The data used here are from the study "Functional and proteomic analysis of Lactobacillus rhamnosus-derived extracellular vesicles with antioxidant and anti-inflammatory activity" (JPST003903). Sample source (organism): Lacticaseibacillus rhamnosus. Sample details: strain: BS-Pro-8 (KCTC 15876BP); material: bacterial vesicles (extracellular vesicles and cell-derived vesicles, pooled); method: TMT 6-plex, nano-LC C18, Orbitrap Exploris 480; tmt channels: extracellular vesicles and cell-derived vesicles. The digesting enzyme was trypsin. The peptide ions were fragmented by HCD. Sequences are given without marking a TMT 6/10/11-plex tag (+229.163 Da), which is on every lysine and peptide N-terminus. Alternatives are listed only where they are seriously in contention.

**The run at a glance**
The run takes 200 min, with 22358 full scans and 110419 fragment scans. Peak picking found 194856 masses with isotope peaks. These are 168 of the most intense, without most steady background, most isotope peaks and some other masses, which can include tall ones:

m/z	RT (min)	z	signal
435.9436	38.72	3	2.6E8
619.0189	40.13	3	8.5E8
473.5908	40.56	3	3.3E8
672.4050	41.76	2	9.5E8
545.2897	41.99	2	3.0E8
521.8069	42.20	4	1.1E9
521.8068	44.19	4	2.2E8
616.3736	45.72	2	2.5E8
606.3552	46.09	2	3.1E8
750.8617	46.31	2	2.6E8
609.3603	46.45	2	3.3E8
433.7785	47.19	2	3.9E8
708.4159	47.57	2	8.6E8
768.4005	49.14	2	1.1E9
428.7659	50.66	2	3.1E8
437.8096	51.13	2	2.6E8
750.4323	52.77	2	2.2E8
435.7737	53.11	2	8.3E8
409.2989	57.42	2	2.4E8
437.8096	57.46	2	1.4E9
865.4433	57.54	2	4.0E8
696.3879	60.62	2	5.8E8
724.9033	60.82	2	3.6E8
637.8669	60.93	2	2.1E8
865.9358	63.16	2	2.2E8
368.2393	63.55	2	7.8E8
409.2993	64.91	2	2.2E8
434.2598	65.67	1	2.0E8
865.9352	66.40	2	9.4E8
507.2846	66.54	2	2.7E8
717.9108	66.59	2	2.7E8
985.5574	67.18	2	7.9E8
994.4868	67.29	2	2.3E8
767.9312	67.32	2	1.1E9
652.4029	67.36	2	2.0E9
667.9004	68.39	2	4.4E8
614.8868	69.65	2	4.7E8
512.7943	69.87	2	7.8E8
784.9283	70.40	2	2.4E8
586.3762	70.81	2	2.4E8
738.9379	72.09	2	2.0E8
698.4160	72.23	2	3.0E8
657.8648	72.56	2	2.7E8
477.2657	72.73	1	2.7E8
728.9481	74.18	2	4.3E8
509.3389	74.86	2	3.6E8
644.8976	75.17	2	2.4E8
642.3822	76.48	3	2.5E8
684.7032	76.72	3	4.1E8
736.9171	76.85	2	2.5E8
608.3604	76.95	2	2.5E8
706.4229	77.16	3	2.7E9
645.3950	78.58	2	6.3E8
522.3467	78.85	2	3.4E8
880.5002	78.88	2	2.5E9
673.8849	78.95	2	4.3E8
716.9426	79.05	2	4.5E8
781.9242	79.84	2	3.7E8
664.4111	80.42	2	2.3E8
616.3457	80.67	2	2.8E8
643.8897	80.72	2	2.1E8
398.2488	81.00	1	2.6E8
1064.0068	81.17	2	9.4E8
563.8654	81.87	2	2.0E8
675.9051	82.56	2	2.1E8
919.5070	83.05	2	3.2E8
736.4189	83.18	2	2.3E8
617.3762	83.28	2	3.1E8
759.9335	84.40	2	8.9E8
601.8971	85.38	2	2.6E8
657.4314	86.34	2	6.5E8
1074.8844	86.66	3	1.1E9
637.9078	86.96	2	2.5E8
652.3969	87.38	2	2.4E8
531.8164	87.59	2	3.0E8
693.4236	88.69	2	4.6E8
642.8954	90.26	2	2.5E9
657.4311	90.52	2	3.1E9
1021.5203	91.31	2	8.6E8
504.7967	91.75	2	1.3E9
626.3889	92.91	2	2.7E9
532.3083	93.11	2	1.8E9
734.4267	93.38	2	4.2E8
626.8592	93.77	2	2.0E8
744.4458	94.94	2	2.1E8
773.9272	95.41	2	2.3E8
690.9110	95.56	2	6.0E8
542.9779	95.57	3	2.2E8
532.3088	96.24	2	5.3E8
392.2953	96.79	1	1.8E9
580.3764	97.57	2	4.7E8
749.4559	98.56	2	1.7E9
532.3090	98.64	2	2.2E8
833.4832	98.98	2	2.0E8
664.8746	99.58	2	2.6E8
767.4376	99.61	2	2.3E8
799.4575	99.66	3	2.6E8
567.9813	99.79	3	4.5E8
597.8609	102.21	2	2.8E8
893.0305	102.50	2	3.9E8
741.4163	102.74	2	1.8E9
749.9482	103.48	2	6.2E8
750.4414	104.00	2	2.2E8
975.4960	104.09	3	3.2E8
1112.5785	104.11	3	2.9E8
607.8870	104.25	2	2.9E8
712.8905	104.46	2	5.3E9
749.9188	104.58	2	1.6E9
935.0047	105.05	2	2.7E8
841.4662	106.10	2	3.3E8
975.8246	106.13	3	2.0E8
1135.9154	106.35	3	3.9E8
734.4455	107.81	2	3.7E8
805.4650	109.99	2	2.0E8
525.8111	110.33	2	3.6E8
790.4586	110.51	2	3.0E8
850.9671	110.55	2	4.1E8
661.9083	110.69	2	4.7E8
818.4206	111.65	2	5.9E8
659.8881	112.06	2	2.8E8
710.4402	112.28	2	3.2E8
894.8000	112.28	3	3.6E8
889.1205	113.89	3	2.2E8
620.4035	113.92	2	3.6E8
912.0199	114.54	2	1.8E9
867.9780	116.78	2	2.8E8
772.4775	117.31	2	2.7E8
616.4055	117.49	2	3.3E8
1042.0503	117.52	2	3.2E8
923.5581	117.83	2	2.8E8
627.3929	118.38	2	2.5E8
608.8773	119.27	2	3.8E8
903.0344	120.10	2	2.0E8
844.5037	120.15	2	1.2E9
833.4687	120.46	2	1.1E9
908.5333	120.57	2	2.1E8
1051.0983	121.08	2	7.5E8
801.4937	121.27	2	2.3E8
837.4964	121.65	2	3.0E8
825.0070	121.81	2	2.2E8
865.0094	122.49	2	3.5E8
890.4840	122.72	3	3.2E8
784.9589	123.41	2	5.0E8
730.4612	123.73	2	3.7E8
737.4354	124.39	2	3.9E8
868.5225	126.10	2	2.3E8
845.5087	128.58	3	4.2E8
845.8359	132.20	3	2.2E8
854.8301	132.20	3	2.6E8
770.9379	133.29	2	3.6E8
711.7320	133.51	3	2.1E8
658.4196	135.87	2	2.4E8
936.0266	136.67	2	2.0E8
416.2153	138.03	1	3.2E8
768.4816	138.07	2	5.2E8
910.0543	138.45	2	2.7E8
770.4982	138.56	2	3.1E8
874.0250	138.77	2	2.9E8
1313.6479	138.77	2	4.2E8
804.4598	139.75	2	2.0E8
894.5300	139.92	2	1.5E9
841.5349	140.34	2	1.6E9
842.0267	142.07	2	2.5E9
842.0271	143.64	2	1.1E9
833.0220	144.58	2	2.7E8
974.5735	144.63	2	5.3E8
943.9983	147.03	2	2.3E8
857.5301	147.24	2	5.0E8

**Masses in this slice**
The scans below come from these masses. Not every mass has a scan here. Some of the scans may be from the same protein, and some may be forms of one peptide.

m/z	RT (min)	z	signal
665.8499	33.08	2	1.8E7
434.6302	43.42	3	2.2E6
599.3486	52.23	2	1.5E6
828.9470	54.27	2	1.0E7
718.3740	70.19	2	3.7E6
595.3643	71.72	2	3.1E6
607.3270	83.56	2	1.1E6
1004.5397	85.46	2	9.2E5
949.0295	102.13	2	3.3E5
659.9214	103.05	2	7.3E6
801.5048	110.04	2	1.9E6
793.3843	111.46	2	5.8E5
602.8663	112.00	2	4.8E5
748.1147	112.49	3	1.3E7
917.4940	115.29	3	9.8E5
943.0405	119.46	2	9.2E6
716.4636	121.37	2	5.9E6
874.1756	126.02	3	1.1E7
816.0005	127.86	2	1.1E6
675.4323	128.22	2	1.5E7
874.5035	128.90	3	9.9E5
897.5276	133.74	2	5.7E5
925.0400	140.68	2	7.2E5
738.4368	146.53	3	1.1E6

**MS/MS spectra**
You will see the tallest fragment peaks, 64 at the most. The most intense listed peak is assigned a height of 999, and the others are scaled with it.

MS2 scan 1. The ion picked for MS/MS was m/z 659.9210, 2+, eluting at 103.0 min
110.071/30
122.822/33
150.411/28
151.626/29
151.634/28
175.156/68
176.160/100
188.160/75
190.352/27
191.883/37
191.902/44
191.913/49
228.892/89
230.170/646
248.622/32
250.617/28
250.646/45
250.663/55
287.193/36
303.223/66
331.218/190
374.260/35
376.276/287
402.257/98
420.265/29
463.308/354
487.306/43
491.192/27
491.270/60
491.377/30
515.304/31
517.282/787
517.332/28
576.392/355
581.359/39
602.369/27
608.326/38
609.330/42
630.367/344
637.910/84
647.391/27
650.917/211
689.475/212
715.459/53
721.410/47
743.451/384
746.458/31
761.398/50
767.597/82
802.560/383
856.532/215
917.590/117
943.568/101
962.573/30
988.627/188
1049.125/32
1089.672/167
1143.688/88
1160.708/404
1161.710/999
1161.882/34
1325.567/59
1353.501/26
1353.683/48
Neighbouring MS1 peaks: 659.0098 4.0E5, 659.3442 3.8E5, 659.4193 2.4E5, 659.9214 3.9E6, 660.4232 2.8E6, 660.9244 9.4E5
Top candidate: TADLILSK
Estimated confidence: high, 99%
Assignments: whole tag 230.170 | a(1) 303.223 | b(1) 331.218 | a(2) 374.260 | y(1) 376.276 | b(2) 402.257 | y(2) 463.308 | b(3) 517.282 | y(3) 576.392 | a(4) 602.369 | b(4) 630.367 | parent-H2O²⁺ 650.917 | y(4) 689.475 | a(5) 715.459 | b(5) 743.451 | y(5) 802.560 | b(6) 856.532 | y(6) 917.590 | b(7) 943.568 | y(7) 988.627

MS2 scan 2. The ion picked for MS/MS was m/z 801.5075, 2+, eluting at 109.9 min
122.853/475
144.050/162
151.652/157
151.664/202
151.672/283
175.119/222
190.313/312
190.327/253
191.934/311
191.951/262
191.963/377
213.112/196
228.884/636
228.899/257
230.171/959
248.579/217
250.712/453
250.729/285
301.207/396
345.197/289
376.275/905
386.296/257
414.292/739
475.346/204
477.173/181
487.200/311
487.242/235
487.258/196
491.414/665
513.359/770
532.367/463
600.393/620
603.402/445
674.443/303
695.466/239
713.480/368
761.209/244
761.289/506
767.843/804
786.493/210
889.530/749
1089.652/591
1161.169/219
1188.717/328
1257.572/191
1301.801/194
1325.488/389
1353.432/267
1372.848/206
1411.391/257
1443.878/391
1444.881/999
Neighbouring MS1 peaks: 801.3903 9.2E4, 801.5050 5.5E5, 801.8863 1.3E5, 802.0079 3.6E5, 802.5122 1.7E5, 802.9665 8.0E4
Top candidate: ALVSISQAAGVK
Estimated confidence: high, 99%
Assignments: whole tag 230.171 | b(1) 301.207 | y(1) 376.275 | a(2) 386.296 | b(2) 414.292 | y(2) 475.346 | b(3) 513.359 | y(3) 532.367 | b(4) 600.393 | y(4) 603.402 | y(5) 674.443 | b(5)-H2O 695.466 | b(5) 713.480 | y(7) 889.530 | y(9) 1089.652 | y(10) 1188.717 | y(11) 1301.801

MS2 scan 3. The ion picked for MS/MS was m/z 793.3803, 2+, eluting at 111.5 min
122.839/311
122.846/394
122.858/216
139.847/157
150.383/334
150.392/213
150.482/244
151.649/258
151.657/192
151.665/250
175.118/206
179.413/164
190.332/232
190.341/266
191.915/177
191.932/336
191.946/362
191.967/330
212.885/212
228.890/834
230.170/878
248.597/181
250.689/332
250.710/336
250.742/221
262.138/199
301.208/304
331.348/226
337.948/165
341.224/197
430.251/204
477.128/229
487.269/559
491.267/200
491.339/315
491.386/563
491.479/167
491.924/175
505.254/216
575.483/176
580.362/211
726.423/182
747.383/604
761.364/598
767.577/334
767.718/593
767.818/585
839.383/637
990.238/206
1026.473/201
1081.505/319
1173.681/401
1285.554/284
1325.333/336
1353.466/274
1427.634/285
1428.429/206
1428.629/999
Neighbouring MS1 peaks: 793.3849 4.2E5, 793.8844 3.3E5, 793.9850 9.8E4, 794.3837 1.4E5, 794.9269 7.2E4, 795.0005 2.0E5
Top candidate: AEMYDLEQAMR
Estimated confidence: medium, 65%
Assignments: y(1) 175.118 | whole tag 230.170 | b(1) 301.208 | b(2) 430.251 | y(4) 505.254 | y(6) 747.383 | b(5) 839.383 | b(7) 1081.505 | y(10) 1285.554

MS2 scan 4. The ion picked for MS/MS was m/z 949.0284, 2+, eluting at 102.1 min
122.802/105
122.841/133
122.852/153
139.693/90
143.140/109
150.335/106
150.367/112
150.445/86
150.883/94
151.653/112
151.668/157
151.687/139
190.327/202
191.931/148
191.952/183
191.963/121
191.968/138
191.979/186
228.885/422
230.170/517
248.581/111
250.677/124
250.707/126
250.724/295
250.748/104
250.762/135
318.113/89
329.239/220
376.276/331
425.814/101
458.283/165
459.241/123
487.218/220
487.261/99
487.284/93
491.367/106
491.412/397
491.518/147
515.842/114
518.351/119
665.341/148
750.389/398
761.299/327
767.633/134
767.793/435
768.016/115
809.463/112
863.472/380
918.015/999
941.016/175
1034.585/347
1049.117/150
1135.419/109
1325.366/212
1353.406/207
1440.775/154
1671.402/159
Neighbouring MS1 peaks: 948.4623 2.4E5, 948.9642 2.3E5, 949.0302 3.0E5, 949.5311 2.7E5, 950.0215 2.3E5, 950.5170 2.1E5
Top candidate: VEYELPQYQAAK
Estimated confidence: high, 99%
Assignments: whole tag 230.170 | b(1) 329.239 | y(1) 376.276 | b(2) 458.283 | y(3) 518.351 | b(4) 750.389 | b(5) 863.472 | y(7) 1034.585

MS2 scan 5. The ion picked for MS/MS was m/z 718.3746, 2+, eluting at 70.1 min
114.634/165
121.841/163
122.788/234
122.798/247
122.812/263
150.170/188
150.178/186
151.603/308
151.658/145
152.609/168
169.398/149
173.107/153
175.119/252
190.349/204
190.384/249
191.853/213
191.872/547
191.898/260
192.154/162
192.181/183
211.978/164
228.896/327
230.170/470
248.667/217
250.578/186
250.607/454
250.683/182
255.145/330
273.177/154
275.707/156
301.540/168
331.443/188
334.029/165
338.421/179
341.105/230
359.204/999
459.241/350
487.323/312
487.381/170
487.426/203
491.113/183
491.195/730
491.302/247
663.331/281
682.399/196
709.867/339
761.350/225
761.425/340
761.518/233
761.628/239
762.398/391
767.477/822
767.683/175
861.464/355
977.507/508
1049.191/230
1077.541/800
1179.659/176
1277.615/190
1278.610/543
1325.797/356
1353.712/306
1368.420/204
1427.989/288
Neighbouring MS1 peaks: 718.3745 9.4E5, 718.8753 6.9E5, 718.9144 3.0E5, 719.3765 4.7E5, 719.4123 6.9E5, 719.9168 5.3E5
Top candidate: NDGFVVTDSPR
Estimated confidence: high, 99%
Assignments: y(1) 175.119 | whole tag 230.170 | y(2)-NH3 255.145 | y(3) 359.204 | b(2) 459.241 | b(4) 663.331 | parent-NH3²⁺ 709.867 | b(5) 762.398 | b(6) 861.464 | y(9) 977.507 | b(8) 1077.541

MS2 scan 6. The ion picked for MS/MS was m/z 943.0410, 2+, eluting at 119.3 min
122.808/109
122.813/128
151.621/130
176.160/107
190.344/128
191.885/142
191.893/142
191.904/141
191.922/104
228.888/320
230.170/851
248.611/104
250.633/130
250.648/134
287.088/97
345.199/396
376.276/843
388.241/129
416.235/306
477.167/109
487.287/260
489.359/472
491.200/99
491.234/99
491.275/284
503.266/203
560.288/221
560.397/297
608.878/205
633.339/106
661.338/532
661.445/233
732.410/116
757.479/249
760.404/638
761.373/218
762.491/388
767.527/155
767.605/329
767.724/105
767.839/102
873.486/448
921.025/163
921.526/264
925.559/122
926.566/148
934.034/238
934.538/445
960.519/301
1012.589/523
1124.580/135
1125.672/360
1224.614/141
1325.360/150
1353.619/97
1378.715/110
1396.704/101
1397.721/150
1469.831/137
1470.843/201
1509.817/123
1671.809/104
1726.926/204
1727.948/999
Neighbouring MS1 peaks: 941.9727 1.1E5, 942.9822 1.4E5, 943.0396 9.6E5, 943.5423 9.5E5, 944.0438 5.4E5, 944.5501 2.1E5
Top candidate: DASGTVLSYTTALK
Estimated confidence: high, 99%
Assignments: whole tag 230.170 | b(1) 345.199 | y(1) 376.276 | a(2) 388.241 | b(2) 416.235 | y(2) 489.359 | b(3) 503.266 | b(4) 560.288 | y(3) 560.397 | a(5) 633.339 | b(5) 661.338 | y(4) 661.445 | a(6) 732.410 | b(6) 760.404 | y(5) 762.491 | b(7) 873.486 | y(6) 925.559 | parent-H2O²⁺ 934.034 | parent-H2O²⁺ 13C 934.538 | b(8) 960.519 | y(7) 1012.589 | y(8) 1125.672 | b(12)-H2O 1378.715 | b(12) 1396.704 | y(12) 1469.831 | y(12) 13C 1470.843

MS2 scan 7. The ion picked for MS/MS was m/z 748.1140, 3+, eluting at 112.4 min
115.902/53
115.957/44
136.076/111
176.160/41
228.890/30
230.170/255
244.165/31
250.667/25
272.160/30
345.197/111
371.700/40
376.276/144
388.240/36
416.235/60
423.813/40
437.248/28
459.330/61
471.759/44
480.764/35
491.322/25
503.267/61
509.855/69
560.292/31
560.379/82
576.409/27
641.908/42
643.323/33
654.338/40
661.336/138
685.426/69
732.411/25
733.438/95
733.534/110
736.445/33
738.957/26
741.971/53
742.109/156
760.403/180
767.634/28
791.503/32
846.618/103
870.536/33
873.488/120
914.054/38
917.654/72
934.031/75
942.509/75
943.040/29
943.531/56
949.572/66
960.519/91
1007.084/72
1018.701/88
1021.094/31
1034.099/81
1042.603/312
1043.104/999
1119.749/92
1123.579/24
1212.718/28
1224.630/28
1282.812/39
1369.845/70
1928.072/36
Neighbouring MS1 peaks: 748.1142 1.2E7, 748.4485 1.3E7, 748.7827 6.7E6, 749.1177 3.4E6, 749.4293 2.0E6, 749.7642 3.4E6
Compared with scan 6, this peptide measures about 357.25 Da heavier. The peaks in common include scan 6's b(2), b(3), b(4), b(5), b(6), b(7), b(8) and y(1). Shifted by that mass: scan 6's y(2) to 846.618 (y(3) here), y(3) to 917.654 (y(4) here), y(4) to 1018.701 (y(5) here), y(5) to 1119.749 (y(6) here), y(6) to 1282.812 (y(7) here).
Top candidate: DASGTVLSYTTALKK
Estimated confidence: high, 99%
Assignments: immonium Y 136.076 | whole tag 230.170 | b(1) 345.197 | y(1) 376.276 | a(2) 388.240 | b(2) 416.235 | y(3)²⁺ 423.813 | y(4)²⁺ 459.330 | b(3) 503.267 | y(5)²⁺ 509.855 | b(4) 560.292 | y(6)²⁺ 560.379 | y(7)²⁺ 641.908 | b(5)-H2O 643.323 | b(5) 661.336 | y(8)²⁺ 685.426 | a(6) 732.411 | y(2) 733.534 | y(9)²⁺ 741.971 | parent-H2O³⁺ 742.109 | b(6) 760.403 | y(10)²⁺ 791.503 | y(3) 846.618 | y(12)²⁺ 870.536 | b(7) 873.488 | y(13)²⁺ 914.054 | y(4) 917.654 | b(14)²⁺ 934.031 | b(8)-H2O 942.509 | y(14)²⁺ 949.572 | b(8) 960.519 | y(5) 1018.701 | y(6) 1119.749 | b(9) 1123.579 | b(10) 1224.630 | y(7) 1282.812 | y(8) 1369.845

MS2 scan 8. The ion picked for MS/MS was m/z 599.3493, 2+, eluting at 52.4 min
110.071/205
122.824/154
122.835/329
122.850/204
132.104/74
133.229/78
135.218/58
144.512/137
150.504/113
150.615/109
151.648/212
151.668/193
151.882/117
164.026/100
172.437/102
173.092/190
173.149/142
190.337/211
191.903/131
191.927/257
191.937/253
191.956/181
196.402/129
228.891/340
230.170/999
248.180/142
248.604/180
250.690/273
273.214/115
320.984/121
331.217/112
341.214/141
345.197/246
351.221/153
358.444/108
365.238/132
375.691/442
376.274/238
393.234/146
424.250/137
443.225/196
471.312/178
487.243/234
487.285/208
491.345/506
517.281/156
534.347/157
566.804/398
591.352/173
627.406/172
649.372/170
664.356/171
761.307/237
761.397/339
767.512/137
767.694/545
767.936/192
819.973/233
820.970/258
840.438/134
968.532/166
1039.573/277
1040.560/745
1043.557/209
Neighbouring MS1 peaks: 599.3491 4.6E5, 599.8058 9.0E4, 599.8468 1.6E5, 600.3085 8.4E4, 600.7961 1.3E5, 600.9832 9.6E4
Top candidate: YGVDASK
Estimated confidence: low, 50%
Assignments: whole tag 230.170 | a(1) 365.238 | y(1) 376.274 | b(1) 393.234 | y(3) 534.347 | y(4) 649.372 | b(4) 664.356

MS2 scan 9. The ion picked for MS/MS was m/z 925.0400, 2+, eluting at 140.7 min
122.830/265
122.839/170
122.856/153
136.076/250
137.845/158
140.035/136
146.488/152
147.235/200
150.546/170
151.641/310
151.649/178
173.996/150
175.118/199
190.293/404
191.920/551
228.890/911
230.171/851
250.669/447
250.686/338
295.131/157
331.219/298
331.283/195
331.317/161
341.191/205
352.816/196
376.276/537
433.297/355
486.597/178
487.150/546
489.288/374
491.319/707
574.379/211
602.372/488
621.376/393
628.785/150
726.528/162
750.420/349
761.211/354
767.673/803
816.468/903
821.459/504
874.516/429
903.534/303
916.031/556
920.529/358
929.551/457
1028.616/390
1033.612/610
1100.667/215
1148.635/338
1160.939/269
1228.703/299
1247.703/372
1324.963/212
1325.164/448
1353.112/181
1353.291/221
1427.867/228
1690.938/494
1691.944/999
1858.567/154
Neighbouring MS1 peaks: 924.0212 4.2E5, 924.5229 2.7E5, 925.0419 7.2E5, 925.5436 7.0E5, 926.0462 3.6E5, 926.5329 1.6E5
Top candidate: TGTIVDLVAESTGK
Estimated confidence: high, 99%
Assignments: whole tag 230.171 | b(1) 331.219 | y(1) 376.276 | y(2) 433.297 | b(3) 489.288 | a(4) 574.379 | b(4) 602.372 | y(4) 621.376 | y(5) 750.420 | b(6) 816.468 | y(6) 821.459 | parent-H2O²⁺ 916.031 | y(7) 920.529 | b(7) 929.551 | b(8) 1028.616 | y(8) 1033.612 | y(9) 1148.635 | b(10) 1228.703 | y(10) 1247.703

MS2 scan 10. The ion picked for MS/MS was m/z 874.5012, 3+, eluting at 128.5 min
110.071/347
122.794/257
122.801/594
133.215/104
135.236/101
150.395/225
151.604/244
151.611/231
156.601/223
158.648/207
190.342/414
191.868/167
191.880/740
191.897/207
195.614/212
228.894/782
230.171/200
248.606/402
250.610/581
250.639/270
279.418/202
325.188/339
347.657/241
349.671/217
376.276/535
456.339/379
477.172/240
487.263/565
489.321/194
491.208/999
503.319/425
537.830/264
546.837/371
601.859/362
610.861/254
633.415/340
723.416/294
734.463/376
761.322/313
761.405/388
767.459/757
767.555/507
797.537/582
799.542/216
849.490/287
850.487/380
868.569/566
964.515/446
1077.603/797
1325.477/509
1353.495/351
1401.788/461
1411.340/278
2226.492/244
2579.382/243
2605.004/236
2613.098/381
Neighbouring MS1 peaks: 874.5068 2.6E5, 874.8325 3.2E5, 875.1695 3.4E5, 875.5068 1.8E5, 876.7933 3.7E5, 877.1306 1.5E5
Top candidate: LLIIDAHSQPQVIN[Deamidated]DTGSIK
Estimated confidence: high, 99%
Assignments: immonium H 110.071 | whole tag 230.171 | int(PQV) 325.188 | y(1) 376.276 | b(2) 456.339 | b(7)²⁺ 503.319 | b(8)-H2O²⁺ 537.830 | b(8)²⁺ 546.837 | b(9)-H2O²⁺ 601.859 | b(9)²⁺ 610.861 | y(4) 633.415 | b(11)²⁺ 723.416 | y(5) 734.463 | b(5) 797.537 | y(6) 849.490 | b(6) 868.569 | y(7) 964.515 | y(8) 1077.603 | y(11) 1401.788

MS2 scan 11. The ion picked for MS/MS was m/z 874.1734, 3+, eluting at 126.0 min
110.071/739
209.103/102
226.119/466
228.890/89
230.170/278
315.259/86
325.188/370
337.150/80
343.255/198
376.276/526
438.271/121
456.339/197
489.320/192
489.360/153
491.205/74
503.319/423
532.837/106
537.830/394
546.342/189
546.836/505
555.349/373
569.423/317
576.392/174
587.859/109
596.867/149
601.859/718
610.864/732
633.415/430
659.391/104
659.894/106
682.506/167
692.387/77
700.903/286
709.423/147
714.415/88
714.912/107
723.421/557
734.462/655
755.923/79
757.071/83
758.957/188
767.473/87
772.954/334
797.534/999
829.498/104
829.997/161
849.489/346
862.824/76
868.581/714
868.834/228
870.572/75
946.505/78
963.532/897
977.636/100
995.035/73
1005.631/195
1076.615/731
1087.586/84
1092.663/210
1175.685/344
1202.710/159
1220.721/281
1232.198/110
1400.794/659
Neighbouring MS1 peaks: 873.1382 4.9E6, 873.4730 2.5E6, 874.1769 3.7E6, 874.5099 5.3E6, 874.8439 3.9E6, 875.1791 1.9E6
Relative to scan 10, the neutral mass is about 0.98 Da lighter. Shared peaks include that scan's b(7)²⁺, b(8)²⁺, b(9)²⁺, b(11)²⁺, y(1), y(4), y(5) and y(6). Shifted by that mass: that scan's y(7) to 963.532, y(8) to 1076.615, y(11) to 1400.794.
Top candidate: LLIIDAHSQPQVINDTGSIK
Estimated confidence: high, 99%
Assignments: immonium H 110.071 | int(AH) 209.103 | int(QP) 226.119 | whole tag 230.170 | a(1) 315.259 | int(PQV) 325.188 | b(1) 343.255 | y(1) 376.276 | int(PQVI) 438.271 | b(2) 456.339 | y(2) 489.360 | b(7)²⁺ 503.319 | b(8)-H2O²⁺ 537.830 | b(8)²⁺ 546.836 | b(3) 569.423 | y(3) 576.392 | b(9)-H2O²⁺ 601.859 | b(9)²⁺ 610.864 | y(4) 633.415 | b(10)²⁺ 659.391 | b(10)²⁺ 13C 659.894 | b(4) 682.506 | y(11)-NH3²⁺ 692.387 | y(11)²⁺ 700.903 | b(11)-H2O²⁺ 714.415 | b(11)-NH3²⁺ 714.912 | b(11)²⁺ 723.421 | y(5) 734.462 | y(12)-H2O²⁺ 755.923 | b(12)²⁺ 772.954 | b(5) 797.534 | b(13)²⁺ 829.498 | b(13)²⁺ 13C 829.997 | y(6) 849.489 | y(7)-NH3 946.505 | y(7) 963.532 | a(7) 977.636 | b(7) 1005.631 | y(8) 1076.615 | b(8) 1092.663 | y(9) 1175.685 | b(9)-H2O 1202.710 | b(9) 1220.721 | y(11) 1400.794

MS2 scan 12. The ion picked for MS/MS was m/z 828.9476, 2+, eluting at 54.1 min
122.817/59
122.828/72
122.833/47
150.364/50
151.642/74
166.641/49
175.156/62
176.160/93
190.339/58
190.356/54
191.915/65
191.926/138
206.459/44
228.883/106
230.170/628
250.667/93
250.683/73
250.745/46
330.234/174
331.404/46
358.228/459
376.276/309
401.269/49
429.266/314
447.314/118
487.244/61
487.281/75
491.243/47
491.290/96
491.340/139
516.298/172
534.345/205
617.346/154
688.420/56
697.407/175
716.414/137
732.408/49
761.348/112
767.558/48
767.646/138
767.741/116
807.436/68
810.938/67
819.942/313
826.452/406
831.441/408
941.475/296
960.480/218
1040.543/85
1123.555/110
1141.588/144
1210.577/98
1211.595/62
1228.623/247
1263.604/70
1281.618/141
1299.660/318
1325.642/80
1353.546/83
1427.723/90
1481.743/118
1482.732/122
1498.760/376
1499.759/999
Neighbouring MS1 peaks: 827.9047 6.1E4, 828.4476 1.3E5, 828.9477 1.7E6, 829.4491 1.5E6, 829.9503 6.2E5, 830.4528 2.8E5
Top candidate: QASTVDEYSAK
Estimated confidence: high, 99%
Assignments: whole tag 230.170 | a(1) 330.234 | b(1) 358.228 | y(1) 376.276 | a(2) 401.269 | b(2) 429.266 | y(2) 447.314 | b(3) 516.298 | y(3) 534.345 | b(4) 617.346 | a(5) 688.420 | y(4) 697.407 | b(5) 716.414 | parent-H2O²⁺ 819.942 | y(5) 826.452 | b(6) 831.441 | y(6) 941.475 | b(7) 960.480 | y(7) 1040.543 | b(8) 1123.555 | y(8) 1141.588 | b(9) 1210.577 | y(9)-NH3 1211.595 | y(9) 1228.623 | b(10)-H2O 1263.604 | b(10) 1281.618 | y(10) 1299.660

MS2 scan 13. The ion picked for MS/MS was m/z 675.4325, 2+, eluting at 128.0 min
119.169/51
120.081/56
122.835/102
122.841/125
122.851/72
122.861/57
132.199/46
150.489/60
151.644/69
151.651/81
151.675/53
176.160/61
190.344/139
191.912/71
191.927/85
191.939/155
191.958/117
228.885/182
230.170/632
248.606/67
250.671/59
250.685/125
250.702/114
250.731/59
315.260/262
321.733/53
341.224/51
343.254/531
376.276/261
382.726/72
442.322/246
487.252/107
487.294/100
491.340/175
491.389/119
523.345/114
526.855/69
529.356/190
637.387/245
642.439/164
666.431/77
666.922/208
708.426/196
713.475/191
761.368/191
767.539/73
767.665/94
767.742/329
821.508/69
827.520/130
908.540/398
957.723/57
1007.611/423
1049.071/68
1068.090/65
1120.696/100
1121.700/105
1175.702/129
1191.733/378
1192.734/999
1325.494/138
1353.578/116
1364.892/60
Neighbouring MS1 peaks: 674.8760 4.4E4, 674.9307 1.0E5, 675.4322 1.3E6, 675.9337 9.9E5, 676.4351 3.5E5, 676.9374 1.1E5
Top candidate: LVSLANFK
Estimated confidence: high, 99%
Assignments: immonium F 120.081 | whole tag 230.170 | a(1) 315.260 | b(1) 343.254 | y(1) 376.276 | b(2) 442.322 | y(2) 523.345 | b(3) 529.356 | y(3) 637.387 | b(4) 642.439 | parent-H2O²⁺ 666.431 | parent-NH3²⁺ 666.922 | y(4) 708.426 | b(5) 713.475 | y(5) 821.508 | b(6) 827.520 | y(6) 908.540 | y(7) 1007.611

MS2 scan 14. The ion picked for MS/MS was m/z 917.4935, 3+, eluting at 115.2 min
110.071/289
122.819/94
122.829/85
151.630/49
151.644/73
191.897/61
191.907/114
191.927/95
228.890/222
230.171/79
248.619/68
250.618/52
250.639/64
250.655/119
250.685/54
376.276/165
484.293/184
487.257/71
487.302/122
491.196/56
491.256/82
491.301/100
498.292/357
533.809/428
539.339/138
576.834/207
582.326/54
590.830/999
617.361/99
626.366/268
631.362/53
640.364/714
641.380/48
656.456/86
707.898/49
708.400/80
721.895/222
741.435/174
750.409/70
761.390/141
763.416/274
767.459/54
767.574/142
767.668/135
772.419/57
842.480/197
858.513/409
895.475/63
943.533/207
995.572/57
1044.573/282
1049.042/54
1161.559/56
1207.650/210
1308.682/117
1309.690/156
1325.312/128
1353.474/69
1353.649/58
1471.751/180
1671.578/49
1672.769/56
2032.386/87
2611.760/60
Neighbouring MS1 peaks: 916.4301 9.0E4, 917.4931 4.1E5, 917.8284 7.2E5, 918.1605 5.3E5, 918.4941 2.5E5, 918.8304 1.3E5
Top candidate: LTLVSDHANVYTYTTTTTYK
Estimated confidence: high, 99%
Assignments: immonium H 110.071 | whole tag 230.171 | y(1) 376.276 | b(7)²⁺ 498.292 | b(8)²⁺ 533.809 | y(2) 539.339 | b(9)²⁺ 590.830 | b(10)-H2O²⁺ 631.362 | b(10)²⁺ 640.364 | b(4) 656.456 | b(11)²⁺ 721.895 | y(4) 741.435 | b(12)-H2O²⁺ 763.416 | b(12)²⁺ 772.419 | y(5) 842.480 | b(6) 858.513 | b(14)-H2O²⁺ 895.475 | y(6) 943.533 | b(7) 995.572 | y(7) 1044.573 | y(8) 1207.650 | y(9) 1308.682 | y(9) 13C 1309.690 | y(10) 1471.751

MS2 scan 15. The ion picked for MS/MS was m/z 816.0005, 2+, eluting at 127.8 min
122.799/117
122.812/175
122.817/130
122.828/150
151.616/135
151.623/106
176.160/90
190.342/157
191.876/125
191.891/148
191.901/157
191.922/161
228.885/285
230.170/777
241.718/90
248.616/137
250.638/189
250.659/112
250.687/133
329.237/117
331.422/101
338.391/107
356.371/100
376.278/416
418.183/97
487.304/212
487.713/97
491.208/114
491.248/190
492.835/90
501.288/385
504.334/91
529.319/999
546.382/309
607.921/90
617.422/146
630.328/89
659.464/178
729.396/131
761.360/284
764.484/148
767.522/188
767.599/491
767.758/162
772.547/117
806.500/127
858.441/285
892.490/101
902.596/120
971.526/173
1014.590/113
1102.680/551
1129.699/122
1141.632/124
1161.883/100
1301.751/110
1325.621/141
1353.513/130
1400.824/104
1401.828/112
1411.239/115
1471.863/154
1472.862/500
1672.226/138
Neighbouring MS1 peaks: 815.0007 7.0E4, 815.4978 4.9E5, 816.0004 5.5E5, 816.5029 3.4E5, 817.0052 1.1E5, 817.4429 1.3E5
Top candidate: VGDEVEIIGLK picked at isotope +1
Estimated confidence: fairly high, 90%
Assignments: whole tag 230.170 | b(1) 329.237 | y(1) 376.278 | b(3) 501.288 | y(3) 546.382 | b(4) 630.328 | y(4) 659.464 | b(5) 729.396 | y(5) 772.547 | b(6) 858.441 | b(7) 971.526 | y(8) 1129.699 | b(9) 1141.632 | y(10) 1301.751
Probably co-isolated: LADPQLFIQK (2+), giving y(2) 504.334 | b(3) 529.319 | y(3) 617.422 | y(4) 764.484 | y(7) 1102.680

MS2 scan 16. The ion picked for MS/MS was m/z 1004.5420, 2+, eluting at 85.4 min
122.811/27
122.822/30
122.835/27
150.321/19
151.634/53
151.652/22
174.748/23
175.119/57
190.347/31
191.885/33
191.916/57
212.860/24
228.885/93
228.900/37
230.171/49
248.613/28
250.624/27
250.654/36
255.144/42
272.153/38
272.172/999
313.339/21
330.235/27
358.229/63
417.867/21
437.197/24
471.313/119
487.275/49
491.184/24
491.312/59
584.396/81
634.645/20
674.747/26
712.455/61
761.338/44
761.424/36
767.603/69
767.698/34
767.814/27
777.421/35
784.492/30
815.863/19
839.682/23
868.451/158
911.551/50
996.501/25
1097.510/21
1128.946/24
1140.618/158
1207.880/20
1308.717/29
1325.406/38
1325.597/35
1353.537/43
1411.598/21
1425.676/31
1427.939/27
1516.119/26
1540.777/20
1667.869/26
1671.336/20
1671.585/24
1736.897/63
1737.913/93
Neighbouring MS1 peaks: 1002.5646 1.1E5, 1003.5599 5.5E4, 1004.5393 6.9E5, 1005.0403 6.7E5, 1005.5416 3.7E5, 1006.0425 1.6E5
Top candidate: QLIQAQGGDPAVVDDPR
Estimated confidence: high, 99%
Assignments: y(1) 175.119 | whole tag 230.171 | y(2)-NH3 255.144 | y(2) 272.172 | a(1) 330.235 | b(1) 358.229 | b(2) 471.313 | b(3) 584.396 | b(4) 712.455 | y(8) 868.451 | b(6) 911.551 | b(9) 1140.618 | b(11) 1308.717 | b(15) 1736.897 | b(15) 13C 1737.913

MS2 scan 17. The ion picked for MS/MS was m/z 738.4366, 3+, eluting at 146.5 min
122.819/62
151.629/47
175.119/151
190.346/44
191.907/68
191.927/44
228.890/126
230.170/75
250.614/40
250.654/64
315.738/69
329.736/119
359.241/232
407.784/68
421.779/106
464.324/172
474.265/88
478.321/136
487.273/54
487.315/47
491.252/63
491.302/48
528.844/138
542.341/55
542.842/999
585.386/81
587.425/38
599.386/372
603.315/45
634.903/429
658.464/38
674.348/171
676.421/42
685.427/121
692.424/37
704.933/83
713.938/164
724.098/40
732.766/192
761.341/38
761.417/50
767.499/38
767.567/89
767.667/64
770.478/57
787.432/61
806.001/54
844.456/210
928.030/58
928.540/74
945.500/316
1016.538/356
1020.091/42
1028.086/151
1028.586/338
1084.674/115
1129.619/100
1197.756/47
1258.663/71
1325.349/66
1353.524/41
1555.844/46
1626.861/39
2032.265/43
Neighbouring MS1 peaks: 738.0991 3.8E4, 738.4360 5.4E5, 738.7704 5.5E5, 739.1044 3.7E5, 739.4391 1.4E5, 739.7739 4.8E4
Top candidate: KAPSLEIATGLAEDALR
Estimated confidence: high, 99%
Assignments: y(1) 175.119 | whole tag 230.170 | b(2)²⁺ 329.736 | y(3) 359.241 | b(4)²⁺ 421.779 | y(4) 474.265 | b(5)²⁺ 478.321 | b(6)²⁺ 542.842 | b(1) 587.425 | b(7)²⁺ 599.386 | y(5) 603.315 | b(8)²⁺ 634.903 | b(2) 658.464 | y(6) 674.348 | b(9)-H2O²⁺ 676.421 | b(9)²⁺ 685.427 | b(10)-H2O²⁺ 704.933 | b(10)²⁺ 713.938 | parent-NH3³⁺ 732.766 | b(11)²⁺ 770.478 | y(7) 787.432 | b(12)²⁺ 806.001 | y(8) 844.456 | b(14)²⁺ 928.030 | b(14)²⁺ 13C 928.540 | y(9) 945.500 | y(10) 1016.538 | b(16)²⁺ 1020.091 | b(6) 1084.674 | y(11) 1129.619 | b(7) 1197.756 | y(12) 1258.663 | y(15) 1555.844 | y(16) 1626.861

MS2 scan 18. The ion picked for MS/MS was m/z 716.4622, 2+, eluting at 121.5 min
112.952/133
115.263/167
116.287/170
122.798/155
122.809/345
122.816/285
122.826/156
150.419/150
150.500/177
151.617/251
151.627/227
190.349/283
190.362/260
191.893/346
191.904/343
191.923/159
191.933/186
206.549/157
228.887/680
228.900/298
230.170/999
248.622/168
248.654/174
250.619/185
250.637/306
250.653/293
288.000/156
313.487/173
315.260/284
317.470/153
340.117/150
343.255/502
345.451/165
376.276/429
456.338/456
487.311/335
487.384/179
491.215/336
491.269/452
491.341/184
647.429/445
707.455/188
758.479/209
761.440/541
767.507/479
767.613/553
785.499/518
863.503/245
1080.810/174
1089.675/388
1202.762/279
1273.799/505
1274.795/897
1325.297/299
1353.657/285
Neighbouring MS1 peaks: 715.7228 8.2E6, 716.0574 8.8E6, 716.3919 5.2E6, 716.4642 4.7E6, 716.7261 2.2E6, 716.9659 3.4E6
Top candidate: ILLTDTGIK
Estimated confidence: medium, 70%
Assignments: whole tag 230.170 | a(1) 315.260 | b(1) 343.255 | y(1) 376.276 | b(2) 456.338 | y(4) 647.429 | parent-H2O²⁺ 707.455 | b(5) 785.499 | y(6) 863.503 | y(8) 1089.675

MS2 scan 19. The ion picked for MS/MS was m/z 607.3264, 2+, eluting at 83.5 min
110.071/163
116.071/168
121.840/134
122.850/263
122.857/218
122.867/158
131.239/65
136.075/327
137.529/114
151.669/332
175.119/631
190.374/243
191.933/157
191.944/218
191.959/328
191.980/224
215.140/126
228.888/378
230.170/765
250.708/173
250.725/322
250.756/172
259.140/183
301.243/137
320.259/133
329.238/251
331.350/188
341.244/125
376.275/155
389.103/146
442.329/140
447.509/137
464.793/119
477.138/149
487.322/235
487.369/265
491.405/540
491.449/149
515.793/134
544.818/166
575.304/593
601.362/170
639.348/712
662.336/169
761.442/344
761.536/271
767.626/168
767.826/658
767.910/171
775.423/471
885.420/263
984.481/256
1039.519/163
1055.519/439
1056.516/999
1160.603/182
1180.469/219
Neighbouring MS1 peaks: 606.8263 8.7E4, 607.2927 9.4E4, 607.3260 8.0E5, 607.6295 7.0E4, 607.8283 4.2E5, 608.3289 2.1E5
Top candidate: VMDSLYTR
Estimated confidence: low, 50%
Assignments: immonium Y 136.075 | y(1) 175.119 | whole tag 230.170 | y(2)-NH3 259.140 | a(1) 301.243 | b(1) 329.238 | b(3) 575.304 | y(5) 639.348 | b(4) 662.336 | b(5) 775.423 | y(7) 885.420 | b(7) 1039.519

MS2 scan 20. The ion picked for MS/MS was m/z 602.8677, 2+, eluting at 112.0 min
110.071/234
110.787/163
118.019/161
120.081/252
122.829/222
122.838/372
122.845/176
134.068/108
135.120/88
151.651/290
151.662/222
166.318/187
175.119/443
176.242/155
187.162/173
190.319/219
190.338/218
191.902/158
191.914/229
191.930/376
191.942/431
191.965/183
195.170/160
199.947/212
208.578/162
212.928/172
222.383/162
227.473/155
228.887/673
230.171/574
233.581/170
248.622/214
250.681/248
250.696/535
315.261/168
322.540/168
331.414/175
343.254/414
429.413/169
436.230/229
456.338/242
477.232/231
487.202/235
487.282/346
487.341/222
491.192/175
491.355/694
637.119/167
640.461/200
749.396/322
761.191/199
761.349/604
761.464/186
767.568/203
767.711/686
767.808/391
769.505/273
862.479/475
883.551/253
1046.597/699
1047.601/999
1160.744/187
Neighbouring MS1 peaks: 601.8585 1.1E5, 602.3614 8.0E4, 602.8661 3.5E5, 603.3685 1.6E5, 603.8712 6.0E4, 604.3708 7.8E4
Top candidate: IILAENFR
Estimated confidence: high, 99%
Assignments: immonium F 120.081 | y(1) 175.119 | whole tag 230.171 | a(1) 315.261 | b(1) 343.254 | y(3) 436.230 | b(2) 456.338 | b(4) 640.461 | y(6) 749.396 | b(5) 769.505 | y(7) 862.479 | b(6) 883.551

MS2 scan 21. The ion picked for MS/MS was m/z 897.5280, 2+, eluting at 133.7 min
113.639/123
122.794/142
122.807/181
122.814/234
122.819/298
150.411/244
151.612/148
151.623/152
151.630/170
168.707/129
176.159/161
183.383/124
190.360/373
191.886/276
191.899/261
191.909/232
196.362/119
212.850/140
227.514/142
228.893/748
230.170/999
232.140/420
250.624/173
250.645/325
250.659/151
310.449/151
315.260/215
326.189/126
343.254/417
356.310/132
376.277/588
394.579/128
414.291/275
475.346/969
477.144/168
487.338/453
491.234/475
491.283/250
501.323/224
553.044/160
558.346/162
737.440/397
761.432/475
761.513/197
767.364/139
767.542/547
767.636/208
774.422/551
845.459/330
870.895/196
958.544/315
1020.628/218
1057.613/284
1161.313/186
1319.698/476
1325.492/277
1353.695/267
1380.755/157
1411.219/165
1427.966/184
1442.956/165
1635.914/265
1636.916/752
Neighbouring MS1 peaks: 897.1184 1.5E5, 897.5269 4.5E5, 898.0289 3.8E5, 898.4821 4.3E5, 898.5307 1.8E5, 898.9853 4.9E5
Top candidate: LASGTDALVFDVK
Estimated confidence: high, 99%
Assignments: whole tag 230.170 | a(1) 315.260 | b(1) 343.254 | y(1) 376.277 | b(2) 414.291 | y(2) 475.346 | b(3) 501.323 | b(4) 558.346 | y(4) 737.440 | b(6) 774.422 | b(7) 845.459 | b(8) 958.544 | y(7) 1020.628 | b(9) 1057.613 | b(11) 1319.698 | y(11) 1380.755

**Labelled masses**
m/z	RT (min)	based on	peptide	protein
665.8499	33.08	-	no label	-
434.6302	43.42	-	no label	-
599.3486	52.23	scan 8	YGVDASK (uncertain)	Histidine phosphatase family protein (A0A0E3CMX1), if the peptide is right
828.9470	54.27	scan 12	QASTVDEYSAK	Uncharacterized protein (A0A508YL94)
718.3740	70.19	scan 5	NDGFVVTDSPR	Histidine phosphatase family protein (A0A0E3CMX1)
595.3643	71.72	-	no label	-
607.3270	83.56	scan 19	VMDSLYTR (uncertain)	YitT family protein (A0A2A5L2K9), if the peptide is right
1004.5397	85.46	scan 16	QLIQAQGGDPAVVDDPR	Pyrimidine-nucleoside phosphorylase (A0A508YXC0)
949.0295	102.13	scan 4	VEYELPQYQAAK	addA
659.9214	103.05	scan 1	TADLILSK	Histidine phosphatase family protein (A0A0E3CMX1)
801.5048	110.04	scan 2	ALVSISQAAGVK	Pyrimidine-nucleoside phosphorylase (A0A508YXC0)
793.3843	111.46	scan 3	AEMYDLEQAMR (uncertain)	YitT family protein (A0A2A5L2K9), if the peptide is right
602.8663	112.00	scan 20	IILAENFR	addA
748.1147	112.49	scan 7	DASGTVLSYTTALKK	Uncharacterized protein (A0A508YL94)
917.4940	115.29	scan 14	LTLVSDHANVYTYTTTTTYK	Uncharacterized protein (A0A508YL94)
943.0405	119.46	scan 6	DASGTVLSYTTALK	Uncharacterized protein (A0A508YL94)
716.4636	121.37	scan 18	ILLTDTGIK (uncertain)	Histidine phosphatase family protein (A0A0E3CMX1), if the peptide is right
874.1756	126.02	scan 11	LLIIDAHSQPQVINDTGSIK	Uncharacterized protein (A0A508YL94)
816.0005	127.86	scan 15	VGDEVEIIGLK picked at isotope +1	-
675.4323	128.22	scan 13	LVSLANFK	Uncharacterized protein (A0A508YL94)
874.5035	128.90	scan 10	LLIIDAHSQPQVIN[Deamidated]DTGSIK	Uncharacterized protein (A0A508YL94)
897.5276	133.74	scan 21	LASGTDALVFDVK	Pyrimidine-nucleoside phosphorylase (A0A508YXC0)
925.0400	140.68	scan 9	TGTIVDLVAESTGK	addA
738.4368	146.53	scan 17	KAPSLEIATGLAEDALR	Pyrimidine-nucleoside phosphorylase (A0A508YXC0)

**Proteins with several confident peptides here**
- Scans 1 and 5: 2 peptides of Histidine phosphatase family protein (BWR10_09495, A0A0E3CMX1). These scans cover residues 66-73 and 187-197 of its 221 residues. Scans 8 and 18 may belong here too.
- Scans 2, 16, 17 and 21: 4 peptides of Pyrimidine-nucleoside phosphorylase (E6L36_03770, A0A508YXC0). These scans cover residues 189-201, 220-231, 285-301 and 311-327 of its 434 residues.
- Scans 4, 9 and 20: 3 peptides of ATP-dependent helicase/nuclease subunit A (addA, A0AAP7FZ32). These scans cover residues 466-473, 850-861 and 1223-1236 of its 1236 residues.
- Scans 6, 7, 10, 11, 12, 13 and 14: 6 peptides of Uncharacterized protein (BWR10_03340, A0A508YL94). These scans cover residues 98-117, 123-142, 145-170 and 202-209 of its 319 residues.